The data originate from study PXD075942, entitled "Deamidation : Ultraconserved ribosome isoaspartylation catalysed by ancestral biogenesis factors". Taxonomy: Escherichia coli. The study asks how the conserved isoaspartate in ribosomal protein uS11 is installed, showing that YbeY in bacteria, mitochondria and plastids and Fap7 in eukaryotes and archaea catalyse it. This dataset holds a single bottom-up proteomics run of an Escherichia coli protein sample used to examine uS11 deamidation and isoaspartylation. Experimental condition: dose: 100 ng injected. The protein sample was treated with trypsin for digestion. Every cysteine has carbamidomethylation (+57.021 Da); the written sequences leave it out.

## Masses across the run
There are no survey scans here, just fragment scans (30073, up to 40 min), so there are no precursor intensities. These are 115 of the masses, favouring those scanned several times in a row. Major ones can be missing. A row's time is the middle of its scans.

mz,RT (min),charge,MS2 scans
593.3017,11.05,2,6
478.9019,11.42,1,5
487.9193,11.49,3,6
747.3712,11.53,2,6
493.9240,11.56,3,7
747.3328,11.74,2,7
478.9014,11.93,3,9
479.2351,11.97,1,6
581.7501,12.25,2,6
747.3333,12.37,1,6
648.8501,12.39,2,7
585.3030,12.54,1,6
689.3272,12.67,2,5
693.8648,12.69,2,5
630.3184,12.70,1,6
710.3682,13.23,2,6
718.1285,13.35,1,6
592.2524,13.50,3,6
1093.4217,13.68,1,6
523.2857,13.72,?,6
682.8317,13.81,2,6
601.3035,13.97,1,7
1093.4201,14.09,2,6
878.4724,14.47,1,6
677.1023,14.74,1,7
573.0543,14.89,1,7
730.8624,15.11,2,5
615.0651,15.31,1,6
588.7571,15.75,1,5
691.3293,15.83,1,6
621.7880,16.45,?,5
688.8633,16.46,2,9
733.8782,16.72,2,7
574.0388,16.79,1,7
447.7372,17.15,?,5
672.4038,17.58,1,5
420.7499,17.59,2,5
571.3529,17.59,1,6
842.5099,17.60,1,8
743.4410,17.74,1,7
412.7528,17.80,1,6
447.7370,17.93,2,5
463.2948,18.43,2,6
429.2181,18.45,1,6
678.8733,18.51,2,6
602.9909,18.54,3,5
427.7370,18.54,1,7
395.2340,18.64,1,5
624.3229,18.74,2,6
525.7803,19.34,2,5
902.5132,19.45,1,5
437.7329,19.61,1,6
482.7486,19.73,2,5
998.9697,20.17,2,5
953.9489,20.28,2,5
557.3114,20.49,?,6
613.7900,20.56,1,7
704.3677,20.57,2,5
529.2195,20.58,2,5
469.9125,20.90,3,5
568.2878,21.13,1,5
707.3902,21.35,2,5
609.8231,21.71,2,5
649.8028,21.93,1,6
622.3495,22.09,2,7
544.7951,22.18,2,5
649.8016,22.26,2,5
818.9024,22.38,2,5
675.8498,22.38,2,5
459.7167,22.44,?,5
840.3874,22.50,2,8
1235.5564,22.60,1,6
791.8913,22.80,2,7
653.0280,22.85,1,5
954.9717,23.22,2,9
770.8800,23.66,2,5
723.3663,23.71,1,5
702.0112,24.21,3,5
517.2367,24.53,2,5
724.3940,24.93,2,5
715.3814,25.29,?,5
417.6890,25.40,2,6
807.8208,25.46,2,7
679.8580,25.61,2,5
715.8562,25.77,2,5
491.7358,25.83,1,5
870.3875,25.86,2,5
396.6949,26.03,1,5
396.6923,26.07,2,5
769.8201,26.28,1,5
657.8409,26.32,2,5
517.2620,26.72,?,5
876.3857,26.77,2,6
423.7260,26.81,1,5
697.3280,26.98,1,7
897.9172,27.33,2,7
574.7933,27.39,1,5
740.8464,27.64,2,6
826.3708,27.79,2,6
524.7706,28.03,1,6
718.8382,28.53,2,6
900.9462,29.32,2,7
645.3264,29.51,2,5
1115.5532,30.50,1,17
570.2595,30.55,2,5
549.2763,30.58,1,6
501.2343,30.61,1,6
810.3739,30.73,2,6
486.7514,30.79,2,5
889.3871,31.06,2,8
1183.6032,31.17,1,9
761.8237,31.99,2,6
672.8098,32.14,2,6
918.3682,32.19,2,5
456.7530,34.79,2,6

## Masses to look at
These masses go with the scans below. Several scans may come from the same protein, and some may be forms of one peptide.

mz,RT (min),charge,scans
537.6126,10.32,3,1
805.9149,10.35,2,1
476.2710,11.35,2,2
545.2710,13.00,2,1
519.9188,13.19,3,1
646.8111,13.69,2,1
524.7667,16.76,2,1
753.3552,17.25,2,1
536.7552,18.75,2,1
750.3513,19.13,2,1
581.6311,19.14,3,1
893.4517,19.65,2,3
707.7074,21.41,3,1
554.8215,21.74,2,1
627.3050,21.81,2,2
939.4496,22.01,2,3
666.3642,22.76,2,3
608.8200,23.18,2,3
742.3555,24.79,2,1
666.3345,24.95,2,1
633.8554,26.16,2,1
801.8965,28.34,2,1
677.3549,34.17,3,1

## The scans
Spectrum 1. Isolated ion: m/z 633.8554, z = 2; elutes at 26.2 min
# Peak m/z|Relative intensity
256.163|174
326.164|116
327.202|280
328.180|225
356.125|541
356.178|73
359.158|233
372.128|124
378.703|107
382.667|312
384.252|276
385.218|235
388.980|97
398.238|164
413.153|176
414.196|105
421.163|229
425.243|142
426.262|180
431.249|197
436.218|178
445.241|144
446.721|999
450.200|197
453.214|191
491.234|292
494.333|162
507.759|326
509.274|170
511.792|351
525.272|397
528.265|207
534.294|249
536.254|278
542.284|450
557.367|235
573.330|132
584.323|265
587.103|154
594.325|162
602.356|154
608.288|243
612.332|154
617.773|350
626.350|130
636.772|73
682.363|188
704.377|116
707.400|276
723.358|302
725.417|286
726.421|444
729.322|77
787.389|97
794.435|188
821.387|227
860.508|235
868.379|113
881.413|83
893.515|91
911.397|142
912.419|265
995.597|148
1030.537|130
Peptide call: VVADIAGVPAQIN 0.75
Fragment matches: y5 = 542.284; y5-NH3 = 525.272; b8 = 725.417; b8-H2O = 707.400; y4 = 445.241; b7 = 626.350; b10 = 893.515

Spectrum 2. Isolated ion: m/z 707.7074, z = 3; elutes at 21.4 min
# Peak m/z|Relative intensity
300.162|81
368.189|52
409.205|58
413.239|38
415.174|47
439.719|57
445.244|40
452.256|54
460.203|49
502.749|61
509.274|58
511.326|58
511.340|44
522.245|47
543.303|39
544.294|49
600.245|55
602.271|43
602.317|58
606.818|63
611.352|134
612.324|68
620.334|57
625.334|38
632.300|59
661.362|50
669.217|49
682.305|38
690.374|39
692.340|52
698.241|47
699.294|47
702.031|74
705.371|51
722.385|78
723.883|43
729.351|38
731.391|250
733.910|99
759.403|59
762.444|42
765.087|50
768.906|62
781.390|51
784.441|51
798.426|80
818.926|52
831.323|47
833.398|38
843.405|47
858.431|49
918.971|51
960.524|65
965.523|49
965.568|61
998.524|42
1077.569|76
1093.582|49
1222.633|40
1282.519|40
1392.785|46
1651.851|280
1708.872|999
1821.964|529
Peptide call: GEILGGMAAVEQPEKPAAQPK 0.90
Fragment matches: y17 = 1708.872; y18 = 1821.964; y16 = 1651.851; y6 = 611.352; precursor-NH3^3+ = 702.031; b6-H2O = 509.274; b5-H2O = 452.256; y12^2+ = 661.362; y10 = 1093.582; y9 = 965.523; y14-NH3^2+ = 723.883; y11 = 1222.633; b4 = 413.239; b8 = 729.351

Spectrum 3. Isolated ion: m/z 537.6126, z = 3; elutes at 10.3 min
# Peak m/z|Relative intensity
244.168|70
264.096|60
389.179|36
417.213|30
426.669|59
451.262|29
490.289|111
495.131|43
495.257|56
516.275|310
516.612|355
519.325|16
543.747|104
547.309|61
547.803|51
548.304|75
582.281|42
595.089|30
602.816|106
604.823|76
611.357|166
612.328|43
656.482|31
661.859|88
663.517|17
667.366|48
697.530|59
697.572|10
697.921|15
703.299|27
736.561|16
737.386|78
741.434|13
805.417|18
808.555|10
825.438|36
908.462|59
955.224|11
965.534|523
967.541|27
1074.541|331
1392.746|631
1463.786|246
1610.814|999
Peptide call: M[+15.9949]AAVEQPEKPAAQPK 0.95
Fragment matches: precursor = 1610.814; y13 = 1392.746; y9 = 965.534; y14 = 1463.786; y6 = 611.357; y11-H2O^2+ = 602.816; y2 = 244.168; y10^2+ = 547.309; b4 = 389.179

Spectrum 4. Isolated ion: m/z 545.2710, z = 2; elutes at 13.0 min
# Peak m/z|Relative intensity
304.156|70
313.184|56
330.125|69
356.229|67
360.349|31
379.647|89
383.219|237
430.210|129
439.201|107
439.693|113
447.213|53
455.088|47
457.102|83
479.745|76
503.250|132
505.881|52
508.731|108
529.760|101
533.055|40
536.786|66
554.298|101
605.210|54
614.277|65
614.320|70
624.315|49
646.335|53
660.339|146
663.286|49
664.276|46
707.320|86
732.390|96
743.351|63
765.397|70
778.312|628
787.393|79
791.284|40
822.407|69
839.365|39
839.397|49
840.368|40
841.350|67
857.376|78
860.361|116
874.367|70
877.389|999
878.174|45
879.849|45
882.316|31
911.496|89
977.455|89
Peptide call: LVVDCAQER 0.99
Fragment matches: y7 = 877.389; y6 = 778.312; y4 = 503.250; y7-NH3 = 860.361; y7^2+ = 439.201; y2 = 304.156; y5 = 663.286

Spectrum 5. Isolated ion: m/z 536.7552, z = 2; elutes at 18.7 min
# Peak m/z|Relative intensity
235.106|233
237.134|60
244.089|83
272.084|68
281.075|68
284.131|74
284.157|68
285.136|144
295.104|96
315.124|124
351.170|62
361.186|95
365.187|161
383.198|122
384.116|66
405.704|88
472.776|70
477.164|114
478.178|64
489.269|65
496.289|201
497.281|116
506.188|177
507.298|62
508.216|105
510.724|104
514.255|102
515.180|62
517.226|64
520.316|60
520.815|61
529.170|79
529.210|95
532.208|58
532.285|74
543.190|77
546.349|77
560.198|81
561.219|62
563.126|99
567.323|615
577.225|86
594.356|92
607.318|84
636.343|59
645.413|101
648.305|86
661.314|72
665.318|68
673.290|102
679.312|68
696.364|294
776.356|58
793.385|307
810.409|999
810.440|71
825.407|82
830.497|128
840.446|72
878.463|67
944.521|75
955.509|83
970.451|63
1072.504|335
Peptide call: DFNEALVHQ 0.99
Fragment matches: y7 = 810.409; y5 = 567.323; precursor = 1072.504; y7-NH3 = 793.385; y6 = 696.364; a2 = 235.106; y4 = 496.289; b4 = 506.188; y3 = 383.198; b6-NH3 = 673.290; y7^2+ = 405.704; b5 = 577.225; b5-NH3 = 560.198; y2 = 284.131; int. VH = 237.134

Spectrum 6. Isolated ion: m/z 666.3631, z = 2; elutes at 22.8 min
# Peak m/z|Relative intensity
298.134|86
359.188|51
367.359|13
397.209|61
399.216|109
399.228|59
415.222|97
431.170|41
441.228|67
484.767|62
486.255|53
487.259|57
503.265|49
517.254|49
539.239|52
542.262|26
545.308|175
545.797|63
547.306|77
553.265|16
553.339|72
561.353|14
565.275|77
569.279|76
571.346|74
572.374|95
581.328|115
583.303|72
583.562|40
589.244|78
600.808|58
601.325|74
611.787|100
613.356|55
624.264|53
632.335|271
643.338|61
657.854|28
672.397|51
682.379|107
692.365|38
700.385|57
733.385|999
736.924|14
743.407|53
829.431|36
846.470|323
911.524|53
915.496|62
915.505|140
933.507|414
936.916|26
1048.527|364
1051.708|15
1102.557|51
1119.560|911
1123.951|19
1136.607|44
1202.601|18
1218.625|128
Peptide call: LVADSITSQLER 0.99
Fragment matches: y6 = 733.385; y10 = 1119.560; y8 = 933.507; y9 = 1048.527; y7 = 846.470; y5 = 632.335; y4 = 545.308; y11 = 1218.625; b6-H2O = 581.328; b7-H2O = 682.379; y7-NH3^2+ = 415.222; b9 = 915.496; b4 = 399.228; y11-H2O^2+ = 600.808; b7 = 700.385; b5 = 486.255; a7 = 672.397; y10-NH3 = 1102.557; y7-NH3 = 829.431; precursor-NH3^2+ = 657.854

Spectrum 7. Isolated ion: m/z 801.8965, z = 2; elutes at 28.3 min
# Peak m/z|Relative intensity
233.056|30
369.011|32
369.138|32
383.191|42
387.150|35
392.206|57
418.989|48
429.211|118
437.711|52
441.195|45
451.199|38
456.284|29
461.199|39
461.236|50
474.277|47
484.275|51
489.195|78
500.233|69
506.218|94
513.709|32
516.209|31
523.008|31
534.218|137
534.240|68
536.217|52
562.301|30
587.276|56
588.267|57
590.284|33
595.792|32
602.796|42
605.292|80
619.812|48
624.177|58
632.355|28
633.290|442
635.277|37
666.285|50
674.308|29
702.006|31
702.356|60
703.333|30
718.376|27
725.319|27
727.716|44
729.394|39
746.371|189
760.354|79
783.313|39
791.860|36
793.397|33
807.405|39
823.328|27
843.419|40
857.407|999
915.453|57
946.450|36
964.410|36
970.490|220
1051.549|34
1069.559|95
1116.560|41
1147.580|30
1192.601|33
Peptide call: DGVDFVIPGNDDAIR 0.90
Fragment matches: y8 = 857.407; b6 = 633.290; y9 = 970.490; b7 = 746.371; b5 = 534.218; y8^2+ = 429.211; y10 = 1069.559; a6 = 605.292; y7 = 760.354; int. VDFV = 461.236; b8 = 843.419; b4 = 387.150; y10-H2O = 1051.549; b4-H2O = 369.138; b5-H2O = 516.209; y6 = 703.333; a7 = 718.376

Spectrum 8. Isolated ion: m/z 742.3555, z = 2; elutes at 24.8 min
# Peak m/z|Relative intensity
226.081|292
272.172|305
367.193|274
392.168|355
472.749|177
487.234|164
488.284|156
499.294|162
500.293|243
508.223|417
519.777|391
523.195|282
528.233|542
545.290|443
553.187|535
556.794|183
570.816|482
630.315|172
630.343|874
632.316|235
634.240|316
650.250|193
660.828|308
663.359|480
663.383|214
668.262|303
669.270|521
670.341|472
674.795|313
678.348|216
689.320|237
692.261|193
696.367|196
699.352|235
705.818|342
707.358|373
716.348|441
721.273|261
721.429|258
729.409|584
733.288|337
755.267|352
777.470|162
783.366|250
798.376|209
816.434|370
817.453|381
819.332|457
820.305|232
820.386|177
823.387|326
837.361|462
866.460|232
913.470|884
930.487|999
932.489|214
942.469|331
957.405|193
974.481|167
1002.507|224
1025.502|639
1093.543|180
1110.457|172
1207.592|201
Peptide call: EFNYNSVMQVPR 0.99
Fragment matches: y8 = 930.487; y8-NH3 = 913.470; y5 = 630.343; y6 = 729.409; y7 = 816.434; y2 = 272.172; b5 = 668.262; y10 = 1207.592; b5-H2O = 650.250; y9 = 1093.543; y4 = 499.294

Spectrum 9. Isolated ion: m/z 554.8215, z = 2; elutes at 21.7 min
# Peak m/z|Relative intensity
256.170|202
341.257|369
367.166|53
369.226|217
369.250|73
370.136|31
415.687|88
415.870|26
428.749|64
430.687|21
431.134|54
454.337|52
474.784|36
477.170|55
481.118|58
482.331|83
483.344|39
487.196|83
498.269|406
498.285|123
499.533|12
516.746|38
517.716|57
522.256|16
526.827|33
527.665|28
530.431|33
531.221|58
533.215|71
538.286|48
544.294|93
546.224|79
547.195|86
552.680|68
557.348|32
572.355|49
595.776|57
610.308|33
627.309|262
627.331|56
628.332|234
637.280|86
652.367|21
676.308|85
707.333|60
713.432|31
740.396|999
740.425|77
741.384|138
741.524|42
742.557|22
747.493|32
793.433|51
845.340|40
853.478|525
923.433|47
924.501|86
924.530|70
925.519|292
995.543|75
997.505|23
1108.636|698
Peptide call: IAAILEEPPR 0.99
Fragment matches: y6 = 740.396; precursor = 1108.636; y7 = 853.478; y4 = 498.269; a4 = 341.257; y5 = 627.309; y3 = 369.226; b3 = 256.170; y9^2+ = 498.285; y8 = 924.501; b5 = 482.331; b7 = 740.425; y9 = 995.543; b4 = 369.250; a5 = 454.337

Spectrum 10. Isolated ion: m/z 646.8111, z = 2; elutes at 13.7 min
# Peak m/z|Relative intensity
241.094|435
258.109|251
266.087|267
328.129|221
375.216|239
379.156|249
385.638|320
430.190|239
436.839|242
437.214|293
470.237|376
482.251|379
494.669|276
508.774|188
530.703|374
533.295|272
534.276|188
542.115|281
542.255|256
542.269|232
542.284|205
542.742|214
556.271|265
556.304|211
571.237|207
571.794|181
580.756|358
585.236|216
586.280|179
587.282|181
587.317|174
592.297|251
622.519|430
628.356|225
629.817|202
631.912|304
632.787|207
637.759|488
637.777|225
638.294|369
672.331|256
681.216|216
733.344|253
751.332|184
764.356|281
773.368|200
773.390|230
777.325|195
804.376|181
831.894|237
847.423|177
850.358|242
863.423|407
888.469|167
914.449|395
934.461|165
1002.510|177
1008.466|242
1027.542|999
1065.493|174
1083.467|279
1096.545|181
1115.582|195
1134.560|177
Peptide call: AASEAVKDAALSC 0.85
Fragment matches: b11 = 1027.542; y8 = 863.423; b10 = 914.449; precursor-NH3^2+ = 638.294; y7 = 764.356; b5 = 430.190; y9 = 934.461

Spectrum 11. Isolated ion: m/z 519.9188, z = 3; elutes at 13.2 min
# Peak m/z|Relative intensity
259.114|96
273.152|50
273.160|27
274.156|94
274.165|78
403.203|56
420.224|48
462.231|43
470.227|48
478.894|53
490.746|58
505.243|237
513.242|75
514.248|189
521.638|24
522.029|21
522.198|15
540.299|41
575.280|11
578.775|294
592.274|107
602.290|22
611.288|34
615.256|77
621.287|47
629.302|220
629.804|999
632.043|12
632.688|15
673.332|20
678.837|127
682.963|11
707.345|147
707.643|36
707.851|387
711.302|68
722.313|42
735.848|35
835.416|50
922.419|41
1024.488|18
Peptide call: SGGVTFAARPQDHSQ 0.99
Fragment matches: y10^2+ = 578.775; y9^2+ = 505.243; y11^2+ = 629.302; precursor-NH3^3+ = 514.248; y13^2+ = 707.345; y12^2+ = 678.837; y6 = 711.302; y14^2+ = 735.848; b7-H2O = 602.290; b8-H2O = 673.332

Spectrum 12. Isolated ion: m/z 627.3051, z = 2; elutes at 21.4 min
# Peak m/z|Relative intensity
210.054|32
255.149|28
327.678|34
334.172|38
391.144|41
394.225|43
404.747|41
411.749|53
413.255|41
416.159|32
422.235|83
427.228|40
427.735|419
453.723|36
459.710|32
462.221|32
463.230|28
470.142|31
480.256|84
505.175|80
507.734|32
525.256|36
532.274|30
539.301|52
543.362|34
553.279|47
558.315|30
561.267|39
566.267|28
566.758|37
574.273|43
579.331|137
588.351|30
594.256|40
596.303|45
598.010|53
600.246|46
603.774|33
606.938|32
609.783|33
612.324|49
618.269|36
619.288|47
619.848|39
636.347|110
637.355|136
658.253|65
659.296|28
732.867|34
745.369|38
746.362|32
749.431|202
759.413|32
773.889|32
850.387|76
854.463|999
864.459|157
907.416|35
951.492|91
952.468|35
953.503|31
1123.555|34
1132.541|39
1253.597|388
Peptide call: MGNSDLGVAFSR 0.99
Fragment matches: precursor = 1253.597; y7 = 749.431; y8 = 864.459; y5 = 579.331; y6 = 636.347; y9 = 951.492; y4 = 480.256; b5 = 505.175; b7-NH3 = 658.253; b6-H2O = 600.246; y4-NH3 = 463.230

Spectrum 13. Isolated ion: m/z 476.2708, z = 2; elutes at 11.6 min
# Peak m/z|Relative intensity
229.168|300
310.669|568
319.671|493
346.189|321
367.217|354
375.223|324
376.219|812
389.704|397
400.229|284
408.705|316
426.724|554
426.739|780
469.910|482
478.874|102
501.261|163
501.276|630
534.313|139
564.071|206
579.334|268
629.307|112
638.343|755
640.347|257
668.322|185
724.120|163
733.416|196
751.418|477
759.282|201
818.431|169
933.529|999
Peptide call: VTIHTARPG 0.99
Fragment matches: y8^2+ = 426.739; y5 = 501.276; y6-H2O^2+ = 310.669; y6^2+ = 319.671; y7 = 751.418; y4 = 400.229

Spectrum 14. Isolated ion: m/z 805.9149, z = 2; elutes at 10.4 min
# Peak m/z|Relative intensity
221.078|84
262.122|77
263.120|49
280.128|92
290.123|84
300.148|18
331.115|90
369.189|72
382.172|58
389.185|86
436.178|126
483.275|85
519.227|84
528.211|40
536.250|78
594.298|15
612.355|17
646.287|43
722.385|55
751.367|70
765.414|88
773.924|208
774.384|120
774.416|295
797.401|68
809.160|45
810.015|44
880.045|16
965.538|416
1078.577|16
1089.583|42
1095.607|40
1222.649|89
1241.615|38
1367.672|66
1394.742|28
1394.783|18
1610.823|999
Peptide call: M[+15.9949]AAVEQPEKPAAQPK 0.55
Fragment matches: precursor = 1610.823; y9 = 965.538; y11 = 1222.649; b4 = 389.185; y9^2+ = 483.275; a3 = 262.122; precursor-NH3^2+ = 797.401; b13 = 1367.672; b6 = 646.287

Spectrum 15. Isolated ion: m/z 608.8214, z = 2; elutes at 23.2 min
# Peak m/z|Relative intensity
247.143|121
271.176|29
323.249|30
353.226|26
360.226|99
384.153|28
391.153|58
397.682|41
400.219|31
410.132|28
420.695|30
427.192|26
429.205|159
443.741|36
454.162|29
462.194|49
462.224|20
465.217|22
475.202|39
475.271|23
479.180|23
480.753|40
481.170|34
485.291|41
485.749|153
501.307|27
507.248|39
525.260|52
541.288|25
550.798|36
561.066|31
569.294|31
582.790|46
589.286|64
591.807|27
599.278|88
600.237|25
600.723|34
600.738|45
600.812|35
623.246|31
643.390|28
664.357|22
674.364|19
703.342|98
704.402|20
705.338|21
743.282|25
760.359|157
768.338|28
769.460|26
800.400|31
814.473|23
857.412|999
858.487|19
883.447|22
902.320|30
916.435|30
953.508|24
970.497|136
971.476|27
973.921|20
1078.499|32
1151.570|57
Relative to scan 7, the neutral mass is about 386.15 Da lighter. The peaks in common include scan 7's y6, y7, y8, y8^2+ and y9. Moved by the same mass: that scan's b6 to 247.143 (b2 here), b7 to 360.226 (b3 here).
Peptide call: FVIPGNDDAIR 0.99
Fragment matches: y8 = 857.412; y8^2+ = 429.205; y7 = 760.359; y9^2+ = 485.749; y9 = 970.497; b2 = 247.143; b3 = 360.226; y6 = 703.342; y5 = 589.286; y8-NH3^2+ = 420.695; y2-NH3 = 271.176

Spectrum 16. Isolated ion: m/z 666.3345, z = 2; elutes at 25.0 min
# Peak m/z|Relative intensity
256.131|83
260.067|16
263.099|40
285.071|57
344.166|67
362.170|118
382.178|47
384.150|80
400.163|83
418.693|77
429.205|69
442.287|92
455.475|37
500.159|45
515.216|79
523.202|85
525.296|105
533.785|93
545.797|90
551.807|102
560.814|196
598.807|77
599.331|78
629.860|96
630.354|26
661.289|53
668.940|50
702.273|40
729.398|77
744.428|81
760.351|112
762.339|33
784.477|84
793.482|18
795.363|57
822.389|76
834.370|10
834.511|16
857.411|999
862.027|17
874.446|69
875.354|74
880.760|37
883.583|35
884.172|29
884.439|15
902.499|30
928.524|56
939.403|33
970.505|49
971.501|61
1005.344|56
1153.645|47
Relative to scan 15, this peptide measures about 115.03 Da heavier. The peaks in common include scan 15's y7, y8, y8^2+ and y9. Shifted by that mass: scan 15's b2 to 362.170 (b3 here).
Peptide call: DFVIPGNDDAIR 0.55
Fragment matches: y8 = 857.411; b3 = 362.170; y7 = 760.351; int. PGND = 384.150; y8^2+ = 429.205; b3-H2O = 344.166; y9 = 970.505; b2 = 263.099

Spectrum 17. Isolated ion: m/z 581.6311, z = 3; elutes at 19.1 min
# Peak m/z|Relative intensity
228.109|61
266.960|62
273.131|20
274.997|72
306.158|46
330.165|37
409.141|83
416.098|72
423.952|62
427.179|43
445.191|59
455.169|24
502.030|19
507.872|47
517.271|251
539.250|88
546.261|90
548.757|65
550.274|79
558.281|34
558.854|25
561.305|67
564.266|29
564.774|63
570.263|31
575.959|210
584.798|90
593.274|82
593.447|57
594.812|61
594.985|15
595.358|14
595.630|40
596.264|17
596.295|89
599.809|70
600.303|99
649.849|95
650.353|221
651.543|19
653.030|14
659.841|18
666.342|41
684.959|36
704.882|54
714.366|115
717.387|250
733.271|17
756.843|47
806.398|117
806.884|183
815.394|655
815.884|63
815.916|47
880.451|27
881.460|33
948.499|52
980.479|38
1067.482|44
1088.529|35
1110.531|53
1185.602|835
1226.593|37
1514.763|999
Peptide call: LDSELPAHYTVPTGSR 0.99
Fragment matches: y14 = 1514.763; y11 = 1185.602; y15^2+ = 815.394; y5 = 517.271; y7 = 717.387; precursor-NH3^3+ = 575.959; y15-NH3^2+ = 806.884; y15-H2O^2+ = 806.398; y13^2+ = 714.366; y12^2+ = 649.849; y11-NH3^2+ = 584.798; b4 = 445.191; int. PAH = 306.158; b4-H2O = 427.179; b11 = 1226.593; int. SEL = 330.165; y10 = 1088.529; b5 = 558.281; int. PAHYT = 570.263; b10^2+ = 564.266; y8 = 880.451

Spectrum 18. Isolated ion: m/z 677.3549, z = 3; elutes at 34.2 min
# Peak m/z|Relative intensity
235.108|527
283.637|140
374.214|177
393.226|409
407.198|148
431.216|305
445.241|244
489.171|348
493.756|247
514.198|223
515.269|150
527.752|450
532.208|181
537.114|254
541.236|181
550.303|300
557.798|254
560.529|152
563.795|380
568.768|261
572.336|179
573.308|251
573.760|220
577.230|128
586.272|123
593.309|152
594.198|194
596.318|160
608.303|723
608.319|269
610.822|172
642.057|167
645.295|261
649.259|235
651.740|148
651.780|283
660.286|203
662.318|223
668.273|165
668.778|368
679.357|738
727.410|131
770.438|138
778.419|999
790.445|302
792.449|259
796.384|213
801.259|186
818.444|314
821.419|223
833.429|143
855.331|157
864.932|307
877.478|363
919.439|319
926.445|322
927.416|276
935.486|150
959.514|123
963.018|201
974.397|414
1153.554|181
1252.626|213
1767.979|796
Peptide call: DFNEALVHQVVVAYAAGAR 0.99
Fragment matches: y8 = 778.419; y17 = 1767.979; y7 = 679.357; a2 = 235.108; b9^2+ = 527.752; y9 = 877.478; b4-NH3 = 489.171; b8 = 926.445; y16-H2O^2+ = 818.444; y6 = 608.319; b10-NH3^2+ = 568.768; y7-NH3 = 662.318; b11 = 1252.626; b10 = 1153.554; y4 = 374.214; y14^2+ = 727.410; b5 = 577.230; y10-NH3 = 959.514

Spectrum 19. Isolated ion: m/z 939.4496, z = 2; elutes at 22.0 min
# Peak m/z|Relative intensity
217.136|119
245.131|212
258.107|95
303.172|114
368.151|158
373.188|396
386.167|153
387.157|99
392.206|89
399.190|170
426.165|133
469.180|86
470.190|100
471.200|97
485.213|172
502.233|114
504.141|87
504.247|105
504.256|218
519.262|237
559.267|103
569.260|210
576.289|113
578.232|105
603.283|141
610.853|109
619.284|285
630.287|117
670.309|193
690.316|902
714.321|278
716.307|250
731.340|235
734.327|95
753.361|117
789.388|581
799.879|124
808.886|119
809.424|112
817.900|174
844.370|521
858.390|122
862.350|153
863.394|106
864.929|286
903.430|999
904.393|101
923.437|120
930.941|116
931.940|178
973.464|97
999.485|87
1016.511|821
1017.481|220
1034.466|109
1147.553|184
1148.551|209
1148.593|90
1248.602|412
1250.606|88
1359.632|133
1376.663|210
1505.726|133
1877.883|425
Peptide call: MIQEQTMLNVADNSGAR 0.99
Fragment matches: y9 = 903.430; y7 = 690.316; y10 = 1016.511; y8 = 789.388; b7-H2O = 844.370; precursor = 1877.883; y12 = 1248.602; b3 = 373.188; y16-H2O^2+ = 864.929; y6 = 619.284; b6-NH3 = 714.321; b6 = 731.340; y5 = 504.256; b2 = 245.131; y13 = 1376.663; y11 isotope = 1148.551; y11 = 1147.553; b4-NH3 = 485.213; int. QEQ = 386.167; y14 = 1505.726; y13-NH3 = 1359.632; a2 = 217.136; y15-NH3^2+ = 808.886; b5 = 630.287; y14^2+ = 753.361; precursor-NH3^2+ = 930.941; y3 = 303.172; b4 = 502.233; int. QE = 258.107; y10-NH3 = 999.485

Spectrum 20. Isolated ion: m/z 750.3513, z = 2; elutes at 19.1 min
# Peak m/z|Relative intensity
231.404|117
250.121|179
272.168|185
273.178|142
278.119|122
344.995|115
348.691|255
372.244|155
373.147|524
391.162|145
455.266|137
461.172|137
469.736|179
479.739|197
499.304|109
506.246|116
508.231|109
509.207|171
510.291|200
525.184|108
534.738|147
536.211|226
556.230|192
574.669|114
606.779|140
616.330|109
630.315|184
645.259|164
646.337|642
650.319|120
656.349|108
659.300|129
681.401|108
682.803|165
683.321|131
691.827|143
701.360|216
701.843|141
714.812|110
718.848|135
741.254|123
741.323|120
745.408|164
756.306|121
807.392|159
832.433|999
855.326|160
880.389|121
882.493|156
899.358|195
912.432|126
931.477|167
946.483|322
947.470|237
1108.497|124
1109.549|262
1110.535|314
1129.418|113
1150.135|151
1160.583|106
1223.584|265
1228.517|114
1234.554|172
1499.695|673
Relative to scan 8, this peptide measures about 15.99 Da heavier. Shared peaks include that scan's y2 and y4. Moved by the same mass: scan 8's y5 to 646.337, y6 to 745.408, y7 to 832.433, y8 to 946.483, y9 to 1109.549.
Peptide call: EFNYNSVM[+15.9949]QVPR 0.99
Fragment matches: y7 = 832.433; precursor = 1499.695; y5 = 646.337; b3-H2O = 373.147; y8 = 946.483; y10 = 1223.584; y9 = 1109.549; b4-H2O = 536.211; y2 = 272.168; y6 = 745.408; b3 = 391.162; b10 = 1228.517; y4 = 499.304

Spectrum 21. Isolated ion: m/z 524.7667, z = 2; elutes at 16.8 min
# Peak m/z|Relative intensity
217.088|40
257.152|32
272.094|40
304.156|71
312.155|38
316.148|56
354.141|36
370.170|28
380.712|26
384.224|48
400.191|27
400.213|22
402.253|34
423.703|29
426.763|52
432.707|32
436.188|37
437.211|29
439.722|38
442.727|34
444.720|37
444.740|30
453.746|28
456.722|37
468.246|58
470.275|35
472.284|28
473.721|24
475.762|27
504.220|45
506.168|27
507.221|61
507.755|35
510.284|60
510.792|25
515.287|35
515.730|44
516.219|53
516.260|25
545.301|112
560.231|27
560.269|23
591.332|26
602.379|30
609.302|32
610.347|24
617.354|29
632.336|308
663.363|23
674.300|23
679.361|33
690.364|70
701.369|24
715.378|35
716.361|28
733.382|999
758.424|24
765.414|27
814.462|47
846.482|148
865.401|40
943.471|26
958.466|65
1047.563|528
Compared with scan 6, the neutral mass is about 283.19 Da lighter. The peaks in common include scan 6's y4, y5, y6 and y7.
Peptide call: DSITSQLER 0.95
Fragment matches: y6 = 733.382; y5 = 632.336; y7 = 846.482; y4 = 545.301; y2 = 304.156; b3 = 316.148; b5 = 504.220; y6-H2O = 715.378; y6-NH3 = 716.361; precursor-NH3^2+ = 516.260; y3-NH3 = 400.213

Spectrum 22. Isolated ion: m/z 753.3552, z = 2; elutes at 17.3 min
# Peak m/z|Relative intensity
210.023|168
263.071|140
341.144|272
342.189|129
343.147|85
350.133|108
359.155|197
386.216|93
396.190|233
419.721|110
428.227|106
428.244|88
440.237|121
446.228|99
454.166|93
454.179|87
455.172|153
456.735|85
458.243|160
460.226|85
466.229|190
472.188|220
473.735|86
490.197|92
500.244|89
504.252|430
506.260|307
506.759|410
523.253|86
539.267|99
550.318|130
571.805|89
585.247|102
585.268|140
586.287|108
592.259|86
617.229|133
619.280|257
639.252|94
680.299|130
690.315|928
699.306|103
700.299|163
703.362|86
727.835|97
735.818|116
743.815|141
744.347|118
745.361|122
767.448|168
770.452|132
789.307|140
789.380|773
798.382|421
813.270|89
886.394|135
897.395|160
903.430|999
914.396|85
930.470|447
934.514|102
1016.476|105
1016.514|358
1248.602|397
Relative to scan 19, this peptide measures about 372.19 Da lighter. The peaks in common include that scan's y5, y6, y7, y8, y9, y10 and y12. Moved by the same mass: scan 19's b6 to 359.155 (b3 here).
Peptide call: EQTMLNVADNSGAR 0.99
Fragment matches: y9 = 903.430; y7 = 690.315; y8 = 789.380; y5 = 504.252; b7-H2O = 798.382; y12 = 1248.602; y10 = 1016.514; b3-H2O = 341.144; y6 = 619.280; b4-H2O = 472.188; b3 = 359.155; b6-NH3 = 700.299; int. MLNV = 458.243; b5-H2O = 585.268; y9-NH3 = 886.394; precursor-H2O^2+ = 744.347; b6-H2O = 699.306; b4 = 490.197; y10-NH3^2+ = 500.244; int. TMLN = 460.226

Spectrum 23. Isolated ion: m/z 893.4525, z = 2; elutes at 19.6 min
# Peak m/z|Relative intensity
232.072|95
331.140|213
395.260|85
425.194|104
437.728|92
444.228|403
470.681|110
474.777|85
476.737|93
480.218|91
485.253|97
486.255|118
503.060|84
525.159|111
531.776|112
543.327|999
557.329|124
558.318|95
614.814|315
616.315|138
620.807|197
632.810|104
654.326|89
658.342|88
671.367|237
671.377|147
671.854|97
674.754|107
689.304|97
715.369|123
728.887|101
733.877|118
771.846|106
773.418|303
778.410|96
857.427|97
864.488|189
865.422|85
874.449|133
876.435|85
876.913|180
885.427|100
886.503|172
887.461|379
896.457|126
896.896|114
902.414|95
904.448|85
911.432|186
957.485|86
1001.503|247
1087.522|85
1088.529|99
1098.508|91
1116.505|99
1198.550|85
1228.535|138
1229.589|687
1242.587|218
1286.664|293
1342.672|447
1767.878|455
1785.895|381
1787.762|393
Peptide call: ACVLLNNNSEQPIGTR 0.99
Fragment matches: y5 = 543.327; y11 = 1229.589; y12 = 1342.672; b4 = 444.228; precursor = 1785.895; y8 = 887.461; y9 = 1001.503; b3 = 331.140; y6 = 671.377; b2 = 232.072; b6-NH3 = 654.326

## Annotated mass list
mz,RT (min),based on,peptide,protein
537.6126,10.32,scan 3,M[+15.9949]AAVEQPEKPAAQPK,rpsC
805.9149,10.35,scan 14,M[+15.9949]AAVEQPEKPAAQPK (uncertain),"rpsC, if the peptide is right"
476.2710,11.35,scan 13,VTIHTARPG,rpsC
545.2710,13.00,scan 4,LVVDCAQER,hrpB
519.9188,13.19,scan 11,SGGVTFAARPQDHSQ,rplD
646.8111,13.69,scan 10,AASEAVKDAALSC,rpsB
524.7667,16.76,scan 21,DSITSQLER,rpsC
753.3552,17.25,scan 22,EQTMLNVADNSGAR,rplN
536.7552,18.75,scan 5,DFNEALVHQ,rplD
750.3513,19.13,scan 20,EFNYNSVM[+15.9949]QVPR,rplE
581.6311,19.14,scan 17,LDSELPAHYTVPTGSR,hrpB
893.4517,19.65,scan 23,ACVLLNNNSEQPIGTR,rplN
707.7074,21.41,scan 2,GEILGGMAAVEQPEKPAAQPK,rpsC
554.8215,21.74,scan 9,IAAILEEPPR,hrpB
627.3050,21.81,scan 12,MGNSDLGVAFSR,hrpB
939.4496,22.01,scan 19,MIQEQTMLNVADNSGAR,rplN
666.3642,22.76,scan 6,LVADSITSQLER,rpsC
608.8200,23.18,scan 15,FVIPGNDDAIR,rpsB
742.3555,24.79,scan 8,EFNYNSVMQVPR,rplE
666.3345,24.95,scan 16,DFVIPGNDDAIR (uncertain),"rpsB, if the peptide is right"
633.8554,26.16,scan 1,VVADIAGVPAQIN (uncertain),"rpsC, if the peptide is right"
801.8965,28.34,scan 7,DGVDFVIPGNDDAIR,rpsB
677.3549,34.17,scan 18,DFNEALVHQVVVAYAAGAR,rplD

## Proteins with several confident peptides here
- Scans 2, 3, 6, 13 and 21: 5 peptides of Small ribosomal subunit protein uS3 (rpsC, P0A7V5). These scans cover residues 66-74, 115-126 and 205-225 of its 233 residues. Scans 1 and 14 may belong here too.
- Scans 4, 9, 12 and 17: 4 peptides of ATP-dependent RNA helicase HrpB (hrpB, P37024). These scans cover residues 286-294, 439-460 and 699-714 of its 809 residues.
- Scans 5, 11 and 18: 3 peptides of Large ribosomal subunit protein uL4 (rplD, P60725). These scans cover residues 22-40 and 80-94 of its 201 residues.
- Scans 7, 10 and 15: 3 peptides of Small ribosomal subunit protein uS2 (rpsB, P0A7V2). These scans cover residues 75-87 and 194-208 of its 241 residues. Scan 16 may belong here too.
- Scans 19, 22 and 23: 3 peptides of Large ribosomal subunit protein uL14 (rplN, P0ADY5). These scans cover residues 1-17 and 83-98 of its 123 residues.